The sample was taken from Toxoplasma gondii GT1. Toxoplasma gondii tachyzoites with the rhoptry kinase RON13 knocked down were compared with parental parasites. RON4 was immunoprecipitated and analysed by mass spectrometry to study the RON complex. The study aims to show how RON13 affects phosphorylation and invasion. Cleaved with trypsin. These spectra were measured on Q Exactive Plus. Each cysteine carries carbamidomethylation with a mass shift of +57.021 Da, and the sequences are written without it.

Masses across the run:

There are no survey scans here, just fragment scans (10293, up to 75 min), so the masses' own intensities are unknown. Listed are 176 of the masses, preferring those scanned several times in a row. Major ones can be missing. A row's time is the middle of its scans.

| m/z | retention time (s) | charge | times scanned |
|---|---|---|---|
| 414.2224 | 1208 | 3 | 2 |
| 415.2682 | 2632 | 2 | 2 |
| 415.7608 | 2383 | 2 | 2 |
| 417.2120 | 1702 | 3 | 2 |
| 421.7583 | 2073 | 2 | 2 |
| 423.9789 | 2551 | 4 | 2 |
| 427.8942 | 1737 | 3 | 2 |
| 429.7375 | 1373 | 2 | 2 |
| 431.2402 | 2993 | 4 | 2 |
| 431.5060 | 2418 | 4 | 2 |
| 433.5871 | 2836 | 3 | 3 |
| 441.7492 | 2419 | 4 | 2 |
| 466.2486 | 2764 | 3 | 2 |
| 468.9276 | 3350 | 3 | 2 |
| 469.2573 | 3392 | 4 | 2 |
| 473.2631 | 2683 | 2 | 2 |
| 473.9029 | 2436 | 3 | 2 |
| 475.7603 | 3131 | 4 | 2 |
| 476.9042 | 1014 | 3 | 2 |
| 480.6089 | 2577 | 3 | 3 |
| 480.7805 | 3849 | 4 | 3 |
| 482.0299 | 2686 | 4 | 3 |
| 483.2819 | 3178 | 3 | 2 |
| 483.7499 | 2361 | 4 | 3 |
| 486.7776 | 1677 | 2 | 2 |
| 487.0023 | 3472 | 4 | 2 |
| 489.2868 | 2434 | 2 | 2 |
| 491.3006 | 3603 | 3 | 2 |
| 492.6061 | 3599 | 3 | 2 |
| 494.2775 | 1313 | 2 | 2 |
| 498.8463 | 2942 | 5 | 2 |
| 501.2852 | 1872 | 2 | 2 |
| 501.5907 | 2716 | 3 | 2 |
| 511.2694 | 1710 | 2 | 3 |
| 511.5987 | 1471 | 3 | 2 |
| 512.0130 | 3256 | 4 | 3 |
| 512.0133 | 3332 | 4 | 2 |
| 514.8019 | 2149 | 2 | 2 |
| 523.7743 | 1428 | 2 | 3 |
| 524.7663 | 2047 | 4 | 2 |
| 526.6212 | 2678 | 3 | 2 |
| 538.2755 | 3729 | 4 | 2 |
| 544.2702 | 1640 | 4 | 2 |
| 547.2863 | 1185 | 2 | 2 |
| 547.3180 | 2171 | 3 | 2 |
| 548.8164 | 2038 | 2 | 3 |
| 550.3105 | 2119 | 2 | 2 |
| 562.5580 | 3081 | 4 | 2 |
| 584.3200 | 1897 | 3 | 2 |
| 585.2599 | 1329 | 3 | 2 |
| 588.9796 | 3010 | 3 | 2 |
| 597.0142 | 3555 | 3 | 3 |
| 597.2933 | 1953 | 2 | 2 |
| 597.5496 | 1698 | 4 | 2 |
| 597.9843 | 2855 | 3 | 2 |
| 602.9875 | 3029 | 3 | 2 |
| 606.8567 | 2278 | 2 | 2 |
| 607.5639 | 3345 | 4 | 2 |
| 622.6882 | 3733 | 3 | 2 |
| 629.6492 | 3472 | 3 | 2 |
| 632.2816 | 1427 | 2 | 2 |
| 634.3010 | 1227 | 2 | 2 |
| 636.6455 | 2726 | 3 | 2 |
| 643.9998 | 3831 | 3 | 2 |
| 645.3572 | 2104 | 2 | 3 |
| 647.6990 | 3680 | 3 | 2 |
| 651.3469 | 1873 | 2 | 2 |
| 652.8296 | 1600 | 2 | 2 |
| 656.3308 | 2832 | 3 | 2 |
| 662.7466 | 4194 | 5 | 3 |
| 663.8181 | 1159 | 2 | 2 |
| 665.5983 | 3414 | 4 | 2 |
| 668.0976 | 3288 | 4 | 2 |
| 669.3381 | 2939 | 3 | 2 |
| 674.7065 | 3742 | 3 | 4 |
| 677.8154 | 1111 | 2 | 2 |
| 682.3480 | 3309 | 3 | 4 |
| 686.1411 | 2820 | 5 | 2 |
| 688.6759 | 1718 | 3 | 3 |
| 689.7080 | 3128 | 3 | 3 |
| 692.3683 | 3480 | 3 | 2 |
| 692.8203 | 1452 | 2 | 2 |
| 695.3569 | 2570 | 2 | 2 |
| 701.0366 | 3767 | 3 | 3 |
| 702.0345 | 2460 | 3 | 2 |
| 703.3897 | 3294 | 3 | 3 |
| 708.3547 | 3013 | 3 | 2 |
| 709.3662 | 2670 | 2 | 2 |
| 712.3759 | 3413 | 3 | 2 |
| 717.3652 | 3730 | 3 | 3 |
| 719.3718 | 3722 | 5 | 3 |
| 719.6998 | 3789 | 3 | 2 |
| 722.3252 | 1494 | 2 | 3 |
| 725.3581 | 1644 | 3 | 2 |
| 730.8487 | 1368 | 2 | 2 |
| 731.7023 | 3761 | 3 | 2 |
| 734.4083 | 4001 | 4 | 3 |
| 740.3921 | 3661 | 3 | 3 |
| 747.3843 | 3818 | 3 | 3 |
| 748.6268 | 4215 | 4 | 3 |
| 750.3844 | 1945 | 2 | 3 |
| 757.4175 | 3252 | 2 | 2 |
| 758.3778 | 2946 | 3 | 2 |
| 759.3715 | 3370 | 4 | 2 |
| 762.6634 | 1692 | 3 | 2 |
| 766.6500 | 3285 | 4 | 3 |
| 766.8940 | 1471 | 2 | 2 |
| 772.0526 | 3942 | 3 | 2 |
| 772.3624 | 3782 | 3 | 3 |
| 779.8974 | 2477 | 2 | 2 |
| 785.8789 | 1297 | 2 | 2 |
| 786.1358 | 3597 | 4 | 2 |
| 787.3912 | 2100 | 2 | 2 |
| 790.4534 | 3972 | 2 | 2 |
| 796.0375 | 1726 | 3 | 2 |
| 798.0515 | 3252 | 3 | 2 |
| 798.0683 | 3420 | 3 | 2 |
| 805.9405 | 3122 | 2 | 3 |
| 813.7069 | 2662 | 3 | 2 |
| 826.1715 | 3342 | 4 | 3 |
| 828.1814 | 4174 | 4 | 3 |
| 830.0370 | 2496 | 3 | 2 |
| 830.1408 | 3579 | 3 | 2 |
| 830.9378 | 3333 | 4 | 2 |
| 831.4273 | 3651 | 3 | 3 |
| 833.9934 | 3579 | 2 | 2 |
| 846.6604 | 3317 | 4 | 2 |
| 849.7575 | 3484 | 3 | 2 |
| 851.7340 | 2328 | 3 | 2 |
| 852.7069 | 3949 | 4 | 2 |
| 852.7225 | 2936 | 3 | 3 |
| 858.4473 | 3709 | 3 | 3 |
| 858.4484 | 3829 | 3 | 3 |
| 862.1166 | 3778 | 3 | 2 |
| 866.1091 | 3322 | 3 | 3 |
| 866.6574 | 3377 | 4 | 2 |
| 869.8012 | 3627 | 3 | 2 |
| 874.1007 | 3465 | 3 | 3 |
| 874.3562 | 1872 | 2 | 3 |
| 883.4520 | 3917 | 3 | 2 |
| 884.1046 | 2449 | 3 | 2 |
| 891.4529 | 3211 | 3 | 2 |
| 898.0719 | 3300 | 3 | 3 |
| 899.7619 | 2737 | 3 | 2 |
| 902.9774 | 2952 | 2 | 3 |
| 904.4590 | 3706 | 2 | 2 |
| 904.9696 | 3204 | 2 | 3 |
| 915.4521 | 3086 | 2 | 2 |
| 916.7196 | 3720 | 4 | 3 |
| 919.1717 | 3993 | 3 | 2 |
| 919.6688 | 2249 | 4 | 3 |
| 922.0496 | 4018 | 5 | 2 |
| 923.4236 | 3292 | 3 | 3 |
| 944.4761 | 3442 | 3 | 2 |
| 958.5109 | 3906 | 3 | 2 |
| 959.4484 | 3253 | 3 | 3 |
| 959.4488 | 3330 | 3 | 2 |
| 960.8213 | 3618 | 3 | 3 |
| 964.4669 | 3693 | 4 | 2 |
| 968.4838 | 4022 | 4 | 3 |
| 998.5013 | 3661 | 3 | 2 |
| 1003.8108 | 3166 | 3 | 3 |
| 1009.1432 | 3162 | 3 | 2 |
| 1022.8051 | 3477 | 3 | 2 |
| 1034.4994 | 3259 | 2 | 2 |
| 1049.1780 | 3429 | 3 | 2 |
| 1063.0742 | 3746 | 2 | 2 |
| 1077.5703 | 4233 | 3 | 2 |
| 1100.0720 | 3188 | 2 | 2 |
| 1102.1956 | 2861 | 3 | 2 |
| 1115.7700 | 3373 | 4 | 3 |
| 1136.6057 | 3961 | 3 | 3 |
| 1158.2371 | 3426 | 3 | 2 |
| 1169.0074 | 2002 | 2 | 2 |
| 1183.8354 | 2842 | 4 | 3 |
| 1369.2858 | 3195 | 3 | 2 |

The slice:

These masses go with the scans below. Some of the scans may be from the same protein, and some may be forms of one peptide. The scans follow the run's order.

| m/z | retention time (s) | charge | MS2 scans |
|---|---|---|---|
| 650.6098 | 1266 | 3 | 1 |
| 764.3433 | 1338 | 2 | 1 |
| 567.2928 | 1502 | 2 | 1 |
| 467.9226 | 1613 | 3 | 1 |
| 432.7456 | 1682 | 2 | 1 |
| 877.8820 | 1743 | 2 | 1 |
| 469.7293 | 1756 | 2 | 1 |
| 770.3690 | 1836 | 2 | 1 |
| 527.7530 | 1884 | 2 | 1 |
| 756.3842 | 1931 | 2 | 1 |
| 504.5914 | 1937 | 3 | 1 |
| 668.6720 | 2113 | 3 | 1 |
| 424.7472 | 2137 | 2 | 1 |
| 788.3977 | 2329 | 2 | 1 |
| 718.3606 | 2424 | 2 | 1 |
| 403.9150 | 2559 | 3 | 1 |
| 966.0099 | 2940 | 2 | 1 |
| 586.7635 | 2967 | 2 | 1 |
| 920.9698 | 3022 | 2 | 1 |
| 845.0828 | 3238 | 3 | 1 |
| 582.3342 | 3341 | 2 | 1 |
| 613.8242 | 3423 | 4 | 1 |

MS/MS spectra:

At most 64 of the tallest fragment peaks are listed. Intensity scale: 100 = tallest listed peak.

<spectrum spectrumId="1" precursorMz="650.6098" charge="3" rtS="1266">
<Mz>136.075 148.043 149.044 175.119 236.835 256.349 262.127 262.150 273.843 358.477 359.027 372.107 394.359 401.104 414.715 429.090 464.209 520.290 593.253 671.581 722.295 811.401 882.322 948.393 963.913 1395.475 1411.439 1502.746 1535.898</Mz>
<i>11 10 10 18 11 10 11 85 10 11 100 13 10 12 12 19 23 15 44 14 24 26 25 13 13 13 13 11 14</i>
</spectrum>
Call: SVHTLSGEQECEESDSR, 0.90
Peak labels: {"262.150": "y(2)", "593.253": "y(5)", "811.401": "b(8)", "882.322": "y(7)", "722.295": "y(6)", "464.209": "y(4)", "175.119": "y(1)", "520.290": "b(5)-H2O"}

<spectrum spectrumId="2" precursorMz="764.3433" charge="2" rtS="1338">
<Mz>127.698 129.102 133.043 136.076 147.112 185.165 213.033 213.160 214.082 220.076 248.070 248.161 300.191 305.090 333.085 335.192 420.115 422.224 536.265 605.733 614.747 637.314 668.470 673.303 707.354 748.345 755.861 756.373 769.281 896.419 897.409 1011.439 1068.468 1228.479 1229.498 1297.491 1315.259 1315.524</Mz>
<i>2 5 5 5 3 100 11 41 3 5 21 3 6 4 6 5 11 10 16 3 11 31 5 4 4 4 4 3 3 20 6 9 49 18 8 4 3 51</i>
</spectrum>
Call: VISCGDMQTNSSTK, 0.99
Peak labels: {"185.165": "a(2)", "1315.524": "y(12)", "1068.468": "y(10)", "213.160": "b(2)", "637.314": "y(6)", "248.070": "int. SC", "896.419": "y(8)", "1228.479": "y(11)", "536.265": "y(5)", "614.747": "y(11)^2", "420.115": "int. SCGD", "422.224": "y(4)", "1011.439": "y(9)", "300.191": "b(3)", "333.085": "int. CGD", "220.076": "int. SC-CO", "335.192": "y(3)", "133.043": "imm(C(cam))", "129.102": "y(1)-H2O", "305.090": "int. SCG", "748.345": "y(7)-NH3", "248.161": "y(2)", "147.112": "y(1)"}

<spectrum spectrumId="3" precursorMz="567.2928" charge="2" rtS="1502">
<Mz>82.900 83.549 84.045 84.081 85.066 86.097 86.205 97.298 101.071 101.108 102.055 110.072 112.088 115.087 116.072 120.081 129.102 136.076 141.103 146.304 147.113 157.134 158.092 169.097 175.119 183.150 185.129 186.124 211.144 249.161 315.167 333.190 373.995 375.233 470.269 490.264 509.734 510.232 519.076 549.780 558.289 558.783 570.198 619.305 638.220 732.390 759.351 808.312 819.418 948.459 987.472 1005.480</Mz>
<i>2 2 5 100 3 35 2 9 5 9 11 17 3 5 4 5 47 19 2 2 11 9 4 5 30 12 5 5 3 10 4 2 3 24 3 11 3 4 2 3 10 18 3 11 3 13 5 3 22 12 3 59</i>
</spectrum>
Call: KGESLEDSIR, 0.99
Peak labels: {"84.081": "imm(K-NH3)", "1005.480": "y(9)", "86.097": "imm(L/I)", "175.119": "y(1)", "375.233": "y(3)", "819.418": "y(7)", "558.783": "precursor-NH3^2", "732.390": "y(6)", "948.459": "y(8)", "102.055": "imm(E)", "490.264": "y(4)", "619.305": "y(5)", "558.289": "precursor-H2O^2", "101.108": "a(1)", "186.124": "b(2)", "84.045": "imm(E-H2O)", "169.097": "b(2)-NH3", "759.351": "b(7)", "315.167": "b(3)", "158.092": "y(1)-NH3", "987.472": "y(9)-H2O", "112.088": "imm(R-NH3)"}

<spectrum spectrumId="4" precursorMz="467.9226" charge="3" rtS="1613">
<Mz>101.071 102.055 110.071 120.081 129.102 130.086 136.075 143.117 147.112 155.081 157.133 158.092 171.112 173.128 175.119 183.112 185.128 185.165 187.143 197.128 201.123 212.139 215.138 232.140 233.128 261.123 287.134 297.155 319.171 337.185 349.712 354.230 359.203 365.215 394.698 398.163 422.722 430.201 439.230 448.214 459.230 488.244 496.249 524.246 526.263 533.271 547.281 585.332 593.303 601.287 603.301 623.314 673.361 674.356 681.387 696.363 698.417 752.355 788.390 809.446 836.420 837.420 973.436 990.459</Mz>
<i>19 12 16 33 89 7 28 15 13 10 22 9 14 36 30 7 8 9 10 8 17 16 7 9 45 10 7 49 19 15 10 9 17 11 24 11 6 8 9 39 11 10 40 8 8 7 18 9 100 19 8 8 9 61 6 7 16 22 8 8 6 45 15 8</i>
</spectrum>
Call: LGIKPDGQPGYTR, 0.99
Peak labels: {"593.303": "y(5)", "297.155": "y(5)^2", "496.249": "y(4)", "175.119": "y(1)", "136.075": "imm(Y)", "101.071": "imm(Q)", "143.117": "a(2)", "973.436": "y(9)-NH3", "171.112": "b(2)", "398.163": "int. PDGQ", "158.092": "y(1)-NH3", "439.230": "y(3)", "809.446": "b(8)", "990.459": "y(9)", "681.387": "b(7)"}

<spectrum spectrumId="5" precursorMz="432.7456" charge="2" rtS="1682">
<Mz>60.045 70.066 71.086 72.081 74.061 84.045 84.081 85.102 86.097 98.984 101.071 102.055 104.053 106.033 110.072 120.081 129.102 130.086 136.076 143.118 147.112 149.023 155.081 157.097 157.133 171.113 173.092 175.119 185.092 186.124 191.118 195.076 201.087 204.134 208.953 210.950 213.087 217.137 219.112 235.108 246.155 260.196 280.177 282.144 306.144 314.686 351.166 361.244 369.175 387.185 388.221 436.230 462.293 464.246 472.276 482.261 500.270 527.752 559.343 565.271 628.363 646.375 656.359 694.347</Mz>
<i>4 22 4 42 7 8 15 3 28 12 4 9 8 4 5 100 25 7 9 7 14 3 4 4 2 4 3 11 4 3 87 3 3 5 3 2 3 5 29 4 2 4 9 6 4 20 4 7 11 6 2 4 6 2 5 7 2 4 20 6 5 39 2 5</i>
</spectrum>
Call: AFSPTTIK, 0.99
Peak labels: {"120.081": "imm(F)", "191.118": "a(2)", "646.375": "y(6)", "219.112": "b(2)", "86.097": "imm(L/I)", "129.102": "y(1)-H2O", "70.066": "imm(P)", "314.686": "y(6)-H2O^2", "559.343": "y(5)", "84.081": "imm(K-NH3)", "147.112": "y(1)", "280.177": "y(5)^2", "74.061": "imm(T)", "130.086": "y(1)-NH3", "361.244": "y(3)", "462.293": "y(4)", "387.185": "int. SPTT", "628.363": "y(6)-H2O", "260.196": "y(2)", "157.097": "int. SP-CO", "185.092": "int. SP", "235.108": "int. FS", "60.045": "imm(S)", "306.144": "b(3)", "388.221": "y(7)-H2O^2"}

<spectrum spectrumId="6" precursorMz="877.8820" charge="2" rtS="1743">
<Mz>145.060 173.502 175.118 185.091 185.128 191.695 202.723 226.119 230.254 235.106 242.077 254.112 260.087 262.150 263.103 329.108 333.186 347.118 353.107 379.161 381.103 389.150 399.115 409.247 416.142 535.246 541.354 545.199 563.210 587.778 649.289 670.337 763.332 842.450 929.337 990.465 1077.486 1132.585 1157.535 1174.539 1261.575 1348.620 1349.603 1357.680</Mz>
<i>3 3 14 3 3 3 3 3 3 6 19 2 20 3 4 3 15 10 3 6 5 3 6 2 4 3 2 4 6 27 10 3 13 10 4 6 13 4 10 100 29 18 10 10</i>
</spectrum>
Call: GSDFSSPSLNNNSDASR, 0.99
Peak labels: {"1174.539": "y(11)", "1261.575": "y(12)", "587.778": "y(11)^2", "260.087": "b(3)", "242.077": "b(3)-H2O", "1348.620": "y(13)", "333.186": "y(3)", "175.118": "y(1)", "763.332": "y(7)", "1077.486": "y(10)", "649.289": "y(6)", "1157.535": "y(11)-NH3", "563.210": "b(6)-H2O", "990.465": "y(9)", "235.106": "int. FS", "263.103": "int. DF", "145.060": "b(2)", "185.091": "int. SP", "535.246": "y(5)", "262.150": "y(2)", "389.150": "b(4)-H2O"}

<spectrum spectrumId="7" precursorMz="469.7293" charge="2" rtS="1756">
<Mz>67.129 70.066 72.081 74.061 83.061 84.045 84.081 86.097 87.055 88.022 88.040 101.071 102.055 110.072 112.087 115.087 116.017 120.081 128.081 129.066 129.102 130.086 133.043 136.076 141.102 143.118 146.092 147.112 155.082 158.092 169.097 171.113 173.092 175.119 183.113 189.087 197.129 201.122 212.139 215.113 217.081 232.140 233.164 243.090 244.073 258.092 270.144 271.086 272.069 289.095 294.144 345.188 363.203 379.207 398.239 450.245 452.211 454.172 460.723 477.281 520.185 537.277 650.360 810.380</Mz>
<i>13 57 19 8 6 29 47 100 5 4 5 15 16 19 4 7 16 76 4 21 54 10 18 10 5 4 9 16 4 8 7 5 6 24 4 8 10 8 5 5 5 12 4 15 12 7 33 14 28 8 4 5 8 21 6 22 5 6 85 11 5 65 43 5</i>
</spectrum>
Call: QCLSAFGR, 0.99
Peak labels: {"86.097": "imm(L/I)", "460.723": "precursor-H2O^2", "120.081": "imm(F)", "537.277": "y(5)", "650.360": "y(6)", "84.045": "imm(Q-NH3)", "272.069": "b(2)-NH3", "175.119": "y(1)", "450.245": "y(4)", "379.207": "y(3)", "133.043": "imm(C(cam))", "101.071": "a(1)", "271.086": "b(2)-H2O", "232.140": "y(2)", "201.122": "int. LS", "158.092": "y(1)-NH3", "289.095": "b(2)", "215.113": "y(2)-NH3", "183.113": "int. LS-H2O", "112.087": "imm(R-NH3)"}

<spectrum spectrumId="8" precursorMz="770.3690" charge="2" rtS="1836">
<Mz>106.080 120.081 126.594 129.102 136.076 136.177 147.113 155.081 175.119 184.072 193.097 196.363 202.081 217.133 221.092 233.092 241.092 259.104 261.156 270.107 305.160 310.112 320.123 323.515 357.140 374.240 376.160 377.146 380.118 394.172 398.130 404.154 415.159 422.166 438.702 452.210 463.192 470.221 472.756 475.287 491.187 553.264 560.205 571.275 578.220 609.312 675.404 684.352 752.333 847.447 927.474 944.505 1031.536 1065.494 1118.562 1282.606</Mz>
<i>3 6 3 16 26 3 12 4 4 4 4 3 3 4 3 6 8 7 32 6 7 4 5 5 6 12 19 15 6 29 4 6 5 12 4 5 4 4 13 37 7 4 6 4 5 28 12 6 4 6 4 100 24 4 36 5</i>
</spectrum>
Call: GGSGYSSPGDSITINK, 0.99
Peak labels: {"944.505": "y(9)", "475.287": "y(4)", "1118.562": "y(11)", "261.156": "y(2)", "394.172": "a(5)", "136.076": "imm(Y)", "1031.536": "y(10)", "129.102": "y(1)-H2O", "472.756": "y(9)^2", "422.166": "b(5)", "147.113": "y(1)", "374.240": "y(3)", "675.404": "y(6)", "241.092": "b(4)-H2O", "491.187": "b(6)-H2O", "259.104": "b(4)", "404.154": "b(5)-H2O", "357.140": "int. SPGD", "270.107": "int. PGD", "847.447": "y(8)", "578.220": "b(7)-H2O", "155.081": "int. PG", "193.097": "int. GY-CO", "571.275": "int. PGDSIT", "184.072": "b(3)-H2O", "470.221": "int. PGDSI", "927.474": "y(9)-NH3", "202.081": "b(3)", "221.092": "int. GY"}

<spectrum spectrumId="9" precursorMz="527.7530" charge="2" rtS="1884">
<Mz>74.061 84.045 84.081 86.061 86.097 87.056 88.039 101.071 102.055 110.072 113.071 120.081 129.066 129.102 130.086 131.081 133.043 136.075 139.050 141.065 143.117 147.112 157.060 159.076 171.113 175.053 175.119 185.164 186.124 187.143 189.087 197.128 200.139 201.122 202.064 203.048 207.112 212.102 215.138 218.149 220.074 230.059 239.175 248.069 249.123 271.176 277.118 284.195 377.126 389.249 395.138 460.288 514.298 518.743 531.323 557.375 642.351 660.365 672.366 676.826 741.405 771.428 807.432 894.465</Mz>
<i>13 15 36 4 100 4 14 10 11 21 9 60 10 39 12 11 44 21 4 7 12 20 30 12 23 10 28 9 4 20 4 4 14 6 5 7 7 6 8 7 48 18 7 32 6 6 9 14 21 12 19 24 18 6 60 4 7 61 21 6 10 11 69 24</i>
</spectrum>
Call: CSFEAATLR, 0.99
Peak labels: {"86.097": "imm(L/I)", "807.432": "y(7)", "660.365": "y(6)", "531.323": "y(5)", "120.081": "imm(F)", "220.074": "a(2)", "133.043": "a(1)", "248.069": "b(2)", "175.119": "y(1)", "460.288": "y(4)", "894.465": "y(8)", "377.126": "b(3)-H2O", "187.143": "int. TL-CO", "395.138": "b(3)", "230.059": "b(2)-H2O", "514.298": "y(5)-NH3", "84.045": "imm(E-H2O)", "74.061": "imm(T)", "389.249": "y(3)", "102.055": "imm(E)", "277.118": "int. FE", "215.138": "int. TL", "642.351": "y(6)-H2O", "518.743": "precursor-H2O^2", "249.123": "int. FE-CO", "271.176": "y(2)-NH3", "197.128": "int. TL-H2O"}

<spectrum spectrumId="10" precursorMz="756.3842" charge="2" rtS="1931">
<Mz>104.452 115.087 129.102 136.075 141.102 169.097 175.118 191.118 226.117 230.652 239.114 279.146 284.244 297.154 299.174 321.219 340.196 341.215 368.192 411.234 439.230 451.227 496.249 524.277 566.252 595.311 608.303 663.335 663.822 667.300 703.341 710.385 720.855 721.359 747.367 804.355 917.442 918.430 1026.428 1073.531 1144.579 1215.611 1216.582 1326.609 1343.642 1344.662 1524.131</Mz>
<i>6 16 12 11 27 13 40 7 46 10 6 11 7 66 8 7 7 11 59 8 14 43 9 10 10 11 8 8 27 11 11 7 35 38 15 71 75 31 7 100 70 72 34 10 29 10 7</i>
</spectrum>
Call: APQAAGVIHTDFER, 0.99
Peak labels: {"1073.531": "y(9)", "917.442": "y(7)", "1215.611": "y(11)", "804.355": "y(6)", "1144.579": "y(10)", "297.154": "b(3)", "368.192": "b(4)", "226.117": "int. PQ", "451.227": "y(3)", "175.118": "y(1)", "721.359": "y(13)^2 isotope", "720.855": "y(13)^2", "663.822": "y(12)-NH3^2", "141.102": "a(2)", "747.367": "precursor-H2O^2", "439.230": "b(5)", "169.097": "b(2)", "595.311": "b(7)", "667.300": "y(5)", "341.215": "int. AGVI", "279.146": "b(3)-H2O", "524.277": "int. PQAAGV", "566.252": "y(4)", "496.249": "b(6)", "608.303": "y(11)^2", "663.335": "y(12)-H2O^2", "411.234": "a(5)", "340.196": "a(4)", "239.114": "int. HT"}

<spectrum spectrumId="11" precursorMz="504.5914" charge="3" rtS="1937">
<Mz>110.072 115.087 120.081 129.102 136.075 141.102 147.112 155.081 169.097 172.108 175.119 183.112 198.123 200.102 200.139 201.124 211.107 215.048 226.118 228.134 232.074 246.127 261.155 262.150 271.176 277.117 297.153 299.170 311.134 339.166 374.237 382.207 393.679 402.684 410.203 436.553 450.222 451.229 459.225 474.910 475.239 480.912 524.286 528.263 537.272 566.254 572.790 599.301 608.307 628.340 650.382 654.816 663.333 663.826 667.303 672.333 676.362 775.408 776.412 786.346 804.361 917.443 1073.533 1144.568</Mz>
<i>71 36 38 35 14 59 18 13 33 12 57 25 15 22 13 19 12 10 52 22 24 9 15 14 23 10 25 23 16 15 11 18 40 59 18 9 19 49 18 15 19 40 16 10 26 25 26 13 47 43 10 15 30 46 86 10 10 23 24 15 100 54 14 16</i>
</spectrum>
Same neutral mass as scan 10, at another charge and at about the same time. Shared peaks include scan 10's y(3), y(4), y(5), y(6), y(7), y(9), y(10) and y(11)^2.
Call: APQAAGVIHTDFER, 0.99
Peak labels: {"804.361": "y(6)", "667.303": "y(5)", "110.072": "imm(H)", "141.102": "a(2)", "402.684": "y(6)^2", "175.119": "y(1)", "917.443": "y(7)", "226.118": "y(3)^2", "451.229": "y(3)", "608.307": "y(11)^2", "663.826": "y(12)-NH3^2", "480.912": "y(13)^3", "393.679": "y(6)-H2O^2", "120.081": "imm(F)", "169.097": "b(2)", "663.333": "y(12)-H2O^2", "537.272": "y(9)^2", "572.790": "y(10)^2", "566.254": "y(4)", "297.153": "b(3)", "299.170": "int. AAGV", "228.134": "int. AGV", "200.102": "int. QA", "450.222": "y(7)-H2O^2", "459.225": "y(7)^2", "1144.568": "y(10)", "786.346": "y(6)-H2O", "1073.533": "y(9)", "599.301": "y(11)-H2O^2", "172.108": "int. QA-CO", "672.333": "y(12)^2", "528.263": "y(9)-H2O^2", "277.117": "int. FE"}

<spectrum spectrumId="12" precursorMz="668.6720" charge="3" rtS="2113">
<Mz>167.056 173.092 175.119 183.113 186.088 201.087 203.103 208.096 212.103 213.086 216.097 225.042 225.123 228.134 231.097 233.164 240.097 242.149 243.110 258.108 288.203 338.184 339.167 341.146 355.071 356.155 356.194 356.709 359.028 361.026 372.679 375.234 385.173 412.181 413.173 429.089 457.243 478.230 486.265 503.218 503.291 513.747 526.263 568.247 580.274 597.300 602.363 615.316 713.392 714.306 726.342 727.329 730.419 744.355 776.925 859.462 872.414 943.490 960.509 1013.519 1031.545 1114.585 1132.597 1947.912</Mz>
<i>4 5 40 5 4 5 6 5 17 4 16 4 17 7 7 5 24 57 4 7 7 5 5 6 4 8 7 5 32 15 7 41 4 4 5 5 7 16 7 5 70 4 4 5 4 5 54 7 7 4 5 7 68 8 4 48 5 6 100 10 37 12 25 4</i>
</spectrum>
Call: LQNTSAEQTATEQVQSLR, 0.99
Peak labels: {"960.509": "y(8)", "503.291": "y(4)", "730.419": "y(6)", "242.149": "b(2)", "602.363": "y(5)", "859.462": "y(7)", "375.234": "y(3)", "175.119": "y(1)", "1031.545": "y(9)", "1132.597": "y(10)", "240.097": "int. EQ-H2O", "225.123": "b(2)-NH3", "216.097": "int. NT", "1114.585": "y(10)-H2O", "744.355": "b(7)", "713.392": "y(6)-NH3", "727.329": "b(7)-NH3", "258.108": "int. EQ", "457.243": "b(4)", "288.203": "y(2)", "356.194": "b(3)", "486.265": "y(4)-NH3", "615.316": "b(6)", "231.097": "int. TE", "228.134": "int. QV", "943.490": "y(8)-NH3", "203.103": "int. TE-CO", "726.342": "b(7)-H2O", "339.167": "b(3)-NH3", "872.414": "b(8)", "597.300": "b(6)-H2O", "201.087": "int. AE", "338.184": "b(3)-H2O", "356.709": "y(6)-H2O^2", "173.092": "int. TA", "213.086": "int. TE-H2O", "243.110": "int. QN", "526.263": "b(5)-H2O"}

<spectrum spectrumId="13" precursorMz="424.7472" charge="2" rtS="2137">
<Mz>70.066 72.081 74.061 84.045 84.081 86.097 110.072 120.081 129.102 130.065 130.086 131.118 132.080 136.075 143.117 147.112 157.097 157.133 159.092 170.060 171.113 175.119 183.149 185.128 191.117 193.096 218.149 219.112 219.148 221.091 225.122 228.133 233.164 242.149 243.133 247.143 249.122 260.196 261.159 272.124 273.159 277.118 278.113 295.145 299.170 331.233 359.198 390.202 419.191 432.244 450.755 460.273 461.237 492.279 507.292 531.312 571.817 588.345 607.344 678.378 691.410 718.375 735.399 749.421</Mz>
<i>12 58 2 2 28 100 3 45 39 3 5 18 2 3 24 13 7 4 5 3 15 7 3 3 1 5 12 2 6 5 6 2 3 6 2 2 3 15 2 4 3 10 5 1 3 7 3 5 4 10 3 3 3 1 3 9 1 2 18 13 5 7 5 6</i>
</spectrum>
Call: VAFVGDLK, 0.99
Peak labels: {"86.097": "imm(L/I)", "72.081": "imm(V)", "120.081": "imm(F)", "129.102": "y(1)-H2O", "84.081": "imm(K-NH3)", "143.117": "a(2)", "171.113": "b(2)", "260.196": "y(2)", "147.112": "y(1)", "678.378": "y(6)", "432.244": "y(4)", "531.312": "y(5)", "157.097": "int. VG", "749.421": "y(7)", "219.148": "int. FV-CO", "130.086": "y(1)-NH3", "272.124": "int. VGD", "419.191": "int. FVGD", "247.143": "int. FV", "219.112": "int. AF", "191.117": "int. AF-CO"}

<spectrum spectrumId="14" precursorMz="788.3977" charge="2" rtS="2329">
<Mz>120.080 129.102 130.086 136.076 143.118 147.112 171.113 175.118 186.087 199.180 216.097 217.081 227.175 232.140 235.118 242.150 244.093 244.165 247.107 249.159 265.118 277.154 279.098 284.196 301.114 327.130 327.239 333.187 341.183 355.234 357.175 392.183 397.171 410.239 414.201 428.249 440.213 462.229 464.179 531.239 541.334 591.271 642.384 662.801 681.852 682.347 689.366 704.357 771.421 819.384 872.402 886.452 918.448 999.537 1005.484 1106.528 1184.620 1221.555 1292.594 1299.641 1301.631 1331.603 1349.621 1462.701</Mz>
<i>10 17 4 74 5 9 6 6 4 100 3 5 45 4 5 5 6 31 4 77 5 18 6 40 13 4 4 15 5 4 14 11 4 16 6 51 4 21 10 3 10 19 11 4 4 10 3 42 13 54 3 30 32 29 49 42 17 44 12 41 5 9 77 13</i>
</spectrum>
Call: IYDGQLDETLPSPK, 0.99
Peak labels: {"249.159": "a(2)", "136.076": "imm(Y)", "428.249": "y(4)", "1299.641": "y(12)", "244.165": "y(2)", "886.452": "y(8)", "999.537": "y(9)", "277.154": "b(2)", "129.102": "y(1)-H2O", "1184.620": "y(11)", "410.239": "y(4)-H2O", "357.175": "int. QLD", "1462.701": "y(13)", "301.114": "int. DGQ", "771.421": "y(7)", "392.183": "b(3)", "642.384": "y(6)", "464.179": "int. YDGQ", "541.334": "y(5)", "147.112": "y(1)", "414.201": "int. DGQL", "130.086": "y(1)-NH3"}

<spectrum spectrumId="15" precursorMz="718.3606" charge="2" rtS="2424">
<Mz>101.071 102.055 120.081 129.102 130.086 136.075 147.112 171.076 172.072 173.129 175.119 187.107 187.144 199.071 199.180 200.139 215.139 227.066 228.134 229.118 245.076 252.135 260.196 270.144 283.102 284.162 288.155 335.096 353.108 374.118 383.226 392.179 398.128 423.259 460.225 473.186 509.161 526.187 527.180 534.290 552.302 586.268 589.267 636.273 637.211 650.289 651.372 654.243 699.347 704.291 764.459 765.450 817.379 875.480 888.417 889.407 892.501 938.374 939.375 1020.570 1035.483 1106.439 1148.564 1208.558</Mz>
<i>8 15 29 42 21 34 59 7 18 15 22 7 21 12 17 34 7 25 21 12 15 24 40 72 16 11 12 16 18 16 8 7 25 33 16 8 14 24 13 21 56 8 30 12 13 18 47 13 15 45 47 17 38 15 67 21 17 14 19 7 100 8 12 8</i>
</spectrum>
Call: EDGNQQLVEYLK, 0.99
Peak labels: {"147.112": "y(1)", "552.302": "y(4)", "651.372": "y(5)", "764.459": "y(6)", "129.102": "y(1)-H2O", "260.196": "y(2)", "136.075": "imm(Y)", "423.259": "y(3)", "398.128": "b(4)-H2O", "227.066": "b(2)-H2O", "526.187": "b(5)-H2O", "130.086": "y(1)-NH3", "534.290": "y(4)-H2O", "875.480": "y(7)-NH3", "245.076": "b(2)", "102.055": "a(1)", "654.243": "b(6)-H2O", "101.071": "imm(Q)", "392.179": "int. VEY", "1020.570": "y(8)"}

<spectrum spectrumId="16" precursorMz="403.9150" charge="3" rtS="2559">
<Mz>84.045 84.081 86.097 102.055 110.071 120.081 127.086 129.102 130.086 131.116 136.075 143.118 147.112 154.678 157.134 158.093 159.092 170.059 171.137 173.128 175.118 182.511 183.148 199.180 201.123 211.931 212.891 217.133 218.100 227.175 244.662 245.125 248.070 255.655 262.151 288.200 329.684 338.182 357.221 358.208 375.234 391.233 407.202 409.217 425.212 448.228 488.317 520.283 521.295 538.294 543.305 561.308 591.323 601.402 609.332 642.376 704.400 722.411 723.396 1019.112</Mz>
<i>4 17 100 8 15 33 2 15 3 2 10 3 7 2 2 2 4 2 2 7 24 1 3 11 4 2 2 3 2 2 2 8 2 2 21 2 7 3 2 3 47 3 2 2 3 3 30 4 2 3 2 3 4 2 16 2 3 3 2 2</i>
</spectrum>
Call: TVHSLALLLSR, 0.99
Peak labels: {"86.097": "imm(L/I)", "375.234": "y(3)", "488.317": "y(4)", "175.118": "y(1)", "262.151": "y(2)", "609.332": "b(6)", "110.071": "imm(H)", "199.180": "int. LL-CO", "245.125": "y(2)-NH3", "173.128": "a(2)", "591.323": "b(6)-H2O", "201.123": "b(2)", "520.283": "b(5)-H2O", "704.400": "b(7)-H2O", "722.411": "b(7)", "538.294": "b(5)", "338.182": "b(3)", "425.212": "b(4)", "358.208": "y(3)-NH3", "407.202": "b(4)-H2O", "409.217": "int. HSLA", "601.402": "y(5)", "158.093": "y(1)-NH3", "227.175": "int. LL", "244.662": "y(4)^2", "357.221": "y(3)-H2O"}

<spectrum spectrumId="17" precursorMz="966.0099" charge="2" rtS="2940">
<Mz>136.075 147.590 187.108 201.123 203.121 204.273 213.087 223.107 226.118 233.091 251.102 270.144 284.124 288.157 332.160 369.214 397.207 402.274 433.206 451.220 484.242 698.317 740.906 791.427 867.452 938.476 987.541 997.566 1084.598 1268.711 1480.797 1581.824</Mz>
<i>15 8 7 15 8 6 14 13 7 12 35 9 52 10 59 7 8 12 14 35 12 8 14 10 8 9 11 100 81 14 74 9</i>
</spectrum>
Call: YSVTPDALSPQQLEALAK, 0.90
Peak labels: {"997.566": "y(9)", "1084.598": "y(10)", "1480.797": "y(14)", "332.160": "b(3)-H2O", "284.124": "int. PDA", "251.102": "b(2)", "451.220": "b(4)", "201.123": "y(2)-NH3", "136.075": "imm(Y)", "213.087": "int. PD", "1268.711": "y(12)", "740.906": "y(14)^2", "433.206": "b(4)-H2O", "223.107": "a(2)", "233.091": "b(2)-H2O", "484.242": "int. PDALS", "402.274": "y(4)", "791.427": "y(15)^2", "288.157": "int. SVT", "270.144": "int. SVT-H2O", "1581.824": "y(15)", "397.207": "int. PDAL", "369.214": "int. ALSP", "187.108": "int. SV", "226.118": "int. PQ"}

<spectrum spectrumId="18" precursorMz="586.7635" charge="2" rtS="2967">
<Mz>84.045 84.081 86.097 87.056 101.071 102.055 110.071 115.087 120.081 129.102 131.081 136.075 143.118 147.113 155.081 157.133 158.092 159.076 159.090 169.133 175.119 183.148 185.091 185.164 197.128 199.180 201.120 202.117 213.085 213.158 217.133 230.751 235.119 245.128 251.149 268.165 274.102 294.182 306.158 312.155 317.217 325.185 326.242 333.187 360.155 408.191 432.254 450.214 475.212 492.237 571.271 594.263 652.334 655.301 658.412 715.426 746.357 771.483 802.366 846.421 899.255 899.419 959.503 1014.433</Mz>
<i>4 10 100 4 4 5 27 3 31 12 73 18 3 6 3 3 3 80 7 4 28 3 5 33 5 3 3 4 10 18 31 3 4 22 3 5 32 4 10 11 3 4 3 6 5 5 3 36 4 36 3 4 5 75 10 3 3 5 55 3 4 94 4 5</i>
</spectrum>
Call: SADPFYWMR, 0.99
Peak labels: {"899.419": "y(6)", "159.076": "b(2)", "655.301": "y(4)", "131.081": "a(2)", "802.366": "y(5)", "450.214": "y(6)^2", "492.237": "y(3)", "274.102": "b(3)", "120.081": "imm(F)", "217.133": "int. PF-CO", "175.119": "y(1)", "245.128": "int. PF", "136.075": "imm(Y)", "213.085": "int. DP", "306.158": "y(2)", "159.090": "imm(W)", "185.091": "int. DP-CO", "408.191": "int. PFY", "360.155": "int. DPF", "475.212": "y(3)-NH3", "158.092": "y(1)-NH3"}

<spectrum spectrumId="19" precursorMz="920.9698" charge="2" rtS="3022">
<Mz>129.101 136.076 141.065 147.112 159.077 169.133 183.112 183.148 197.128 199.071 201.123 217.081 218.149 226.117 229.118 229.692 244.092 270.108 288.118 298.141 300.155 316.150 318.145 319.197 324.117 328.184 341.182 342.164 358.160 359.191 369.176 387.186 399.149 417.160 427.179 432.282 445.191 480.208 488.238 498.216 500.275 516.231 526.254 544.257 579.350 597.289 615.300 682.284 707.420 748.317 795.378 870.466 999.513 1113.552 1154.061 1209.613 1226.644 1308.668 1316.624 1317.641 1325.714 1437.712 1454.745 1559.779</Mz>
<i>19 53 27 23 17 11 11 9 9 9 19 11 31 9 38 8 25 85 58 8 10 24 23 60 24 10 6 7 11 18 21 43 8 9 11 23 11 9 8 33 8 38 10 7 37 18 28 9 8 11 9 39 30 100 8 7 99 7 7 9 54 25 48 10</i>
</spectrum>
Call: ASEVEVLNEYQFLTAK, 0.99
Peak labels: {"1113.552": "y(9)", "1226.644": "y(10)", "270.108": "b(3)-H2O", "319.197": "y(3)", "288.118": "b(3)", "1325.714": "y(11)", "136.076": "imm(Y)", "1454.745": "y(12)", "387.186": "b(4)", "870.466": "y(7)", "229.118": "int. EV", "516.231": "b(5)", "579.350": "y(5)", "498.216": "b(5)-H2O", "218.149": "y(2)", "999.513": "y(8)", "615.300": "b(6)", "141.065": "b(2)-H2O", "1437.712": "y(12)-NH3", "244.092": "int. NE", "316.150": "int. SEV", "147.112": "y(1)", "432.282": "y(4)", "369.176": "b(4)-H2O", "201.123": "y(2)-NH3", "129.101": "y(1)-H2O", "359.191": "a(4)", "597.289": "b(6)-H2O", "159.077": "b(2)", "217.081": "int. SE", "358.160": "int. EVE", "445.191": "int. SEVE", "328.184": "int. VEV", "199.071": "int. SE-H2O", "298.141": "int. SEV-H2O", "707.420": "y(6)", "488.238": "a(5)", "1209.613": "y(10)-NH3", "1308.668": "y(11)-NH3"}

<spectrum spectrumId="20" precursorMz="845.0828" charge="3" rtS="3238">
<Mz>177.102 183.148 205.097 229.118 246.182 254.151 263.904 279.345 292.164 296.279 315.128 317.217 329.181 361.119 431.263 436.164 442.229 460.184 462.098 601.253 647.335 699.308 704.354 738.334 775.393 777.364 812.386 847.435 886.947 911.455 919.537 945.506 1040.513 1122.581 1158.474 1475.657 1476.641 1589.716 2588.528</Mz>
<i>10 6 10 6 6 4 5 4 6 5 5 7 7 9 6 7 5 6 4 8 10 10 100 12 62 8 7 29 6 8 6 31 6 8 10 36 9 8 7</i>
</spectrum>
Call: GFICAEVYKYEDLVAAGSENAVK, 0.90
Peak labels: {"704.354": "y(7)", "775.393": "y(8)", "1475.657": "b(12)", "945.506": "y(10)", "738.334": "b(12)^2", "647.335": "y(6)", "205.097": "b(2)", "177.102": "a(2)", "361.119": "int. CAE", "777.364": "b(7)", "317.217": "y(3)", "460.184": "int. CAEV", "292.164": "int. YK", "246.182": "y(2)", "431.263": "y(4)", "229.118": "int. EV", "315.128": "int. ENA"}

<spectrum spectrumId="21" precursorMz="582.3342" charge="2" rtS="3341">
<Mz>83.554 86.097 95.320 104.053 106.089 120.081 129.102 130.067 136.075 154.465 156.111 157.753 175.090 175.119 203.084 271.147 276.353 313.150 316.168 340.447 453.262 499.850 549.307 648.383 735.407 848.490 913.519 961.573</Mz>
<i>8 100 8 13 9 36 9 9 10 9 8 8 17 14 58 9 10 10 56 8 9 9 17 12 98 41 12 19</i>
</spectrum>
Call: MALLSVFLNR, 0.99
Peak labels: {"86.097": "imm(L/I)", "735.407": "y(6)", "203.084": "b(2)", "316.168": "b(3)", "848.490": "y(7)", "120.081": "imm(F)", "961.573": "y(8)", "549.307": "y(4)", "175.090": "a(2)", "175.119": "y(1)", "104.053": "imm(M)", "648.383": "y(5)", "271.147": "y(2)-H2O"}

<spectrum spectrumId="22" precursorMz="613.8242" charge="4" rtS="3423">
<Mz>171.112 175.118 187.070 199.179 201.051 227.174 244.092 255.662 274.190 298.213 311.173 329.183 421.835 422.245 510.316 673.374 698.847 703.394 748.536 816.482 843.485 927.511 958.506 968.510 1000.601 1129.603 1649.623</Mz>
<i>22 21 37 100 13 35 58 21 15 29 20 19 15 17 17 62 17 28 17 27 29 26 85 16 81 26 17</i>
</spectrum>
Call: GEGLGNAFLSHIQAVDGIYHVVR, 0.90
Peak labels: {"958.506": "y(8)", "673.374": "y(5)", "244.092": "b(3)", "187.070": "b(2)", "843.485": "y(7)", "927.511": "y(16)^2", "171.112": "int. GL", "175.118": "y(1)", "255.662": "y(4)^2", "422.245": "y(7)^2", "510.316": "y(4)", "274.190": "y(2)"}

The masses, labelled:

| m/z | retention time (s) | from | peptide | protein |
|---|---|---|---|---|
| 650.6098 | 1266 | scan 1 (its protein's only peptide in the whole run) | SVHTLSGEQECEESDSR | SIT4 phosphatase-associated protein (S7VYS2) (rests on one peptide) |
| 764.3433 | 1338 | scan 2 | VISCGDMQTNSSTK | Aspartate carbamoyltransferase (A0A125YIT2) |
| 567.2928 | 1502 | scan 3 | KGESLEDSIR | Aspartate carbamoyltransferase (A0A125YIT2) |
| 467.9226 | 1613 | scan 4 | LGIKPDGQPGYTR | Glycosyl transferase (A0A125YMZ7) |
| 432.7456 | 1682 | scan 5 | AFSPTTIK | Putative preprotein translocase Sec61 (A0A125YSW3) |
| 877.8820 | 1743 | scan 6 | GSDFSSPSLNNNSDASR | Glycosyl transferase (A0A125YMZ7) |
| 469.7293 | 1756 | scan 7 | QCLSAFGR | Glycosyl transferase (A0A125YMZ7) |
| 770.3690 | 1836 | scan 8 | GGSGYSSPGDSITINK | Glycosyl transferase (A0A125YMZ7) |
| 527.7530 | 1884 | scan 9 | CSFEAATLR | Aspartate carbamoyltransferase (A0A125YIT2) |
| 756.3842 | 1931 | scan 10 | APQAAGVIHTDFER | Obg-like ATPase 1 (A0A125YQA5) |
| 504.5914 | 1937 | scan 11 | APQAAGVIHTDFER | Obg-like ATPase 1 (A0A125YQA5) |
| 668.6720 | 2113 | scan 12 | LQNTSAEQTATEQVQSLR | Uncharacterized protein (S7W1V1) |
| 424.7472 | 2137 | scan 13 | VAFVGDLK | Aspartate carbamoyltransferase (A0A125YIT2) |
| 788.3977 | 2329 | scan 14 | IYDGQLDETLPSPK | Uncharacterized protein (S7W1V1) |
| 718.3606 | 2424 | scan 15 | EDGNQQLVEYLK | Glycosyl transferase (A0A125YMZ7) |
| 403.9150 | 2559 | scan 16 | TVHSLALLLSR | Aspartate carbamoyltransferase (A0A125YIT2) |
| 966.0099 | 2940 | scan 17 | YSVTPDALSPQQLEALAK | Uncharacterized protein (S7W1V1) |
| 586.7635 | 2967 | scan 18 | SADPFYWMR | Putative preprotein translocase Sec61 (A0A125YSW3) |
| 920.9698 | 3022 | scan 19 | ASEVEVLNEYQFLTAK | Obg-like ATPase 1 (A0A125YQA5) |
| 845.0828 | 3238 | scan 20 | GFICAEVYKYEDLVAAGSENAVK | Obg-like ATPase 1 (A0A125YQA5) |
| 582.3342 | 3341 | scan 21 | MALLSVFLNR | Aspartate carbamoyltransferase (A0A125YIT2) |
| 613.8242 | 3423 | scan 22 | GEGLGNAFLSHIQAVDGIYHVVR | Obg-like ATPase 1 (A0A125YQA5) |

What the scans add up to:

- Scans 2, 3, 9, 13, 16 and 21: 6 peptides of Aspartate carbamoyltransferase (TGGT1_291640, A0A125YIT2). These scans cover residues 113-121, 126-149, 250-257, 261-271 and 403-412 of its 423 residues.
- Scans 4, 6, 7, 8 and 15: 5 peptides of Glycosyl transferase (TGGT1_318730, A0A125YMZ7). These scans cover residues 52-68, 114-126, 228-239, 419-434 and 589-596 of its 635 residues.
- Scans 5 and 18: 2 peptides of Putative preprotein translocase Sec61 (TGGT1_269980, A0A125YSW3). These scans cover residues 60-68 and 198-205 of its 473 residues.
- Scans 10, 11, 19, 20 and 22: 4 peptides of Obg-like ATPase 1 (TGGT1_214350, A0A125YQA5). These scans cover residues 102-124, 208-223 and 328-364 of its 396 residues.
- Scans 12, 14 and 17: 3 peptides of Uncharacterized protein (TGGT1_311890, S7W1V1). These scans cover residues 69-86, 169-186 and 335-348 of its 394 residues.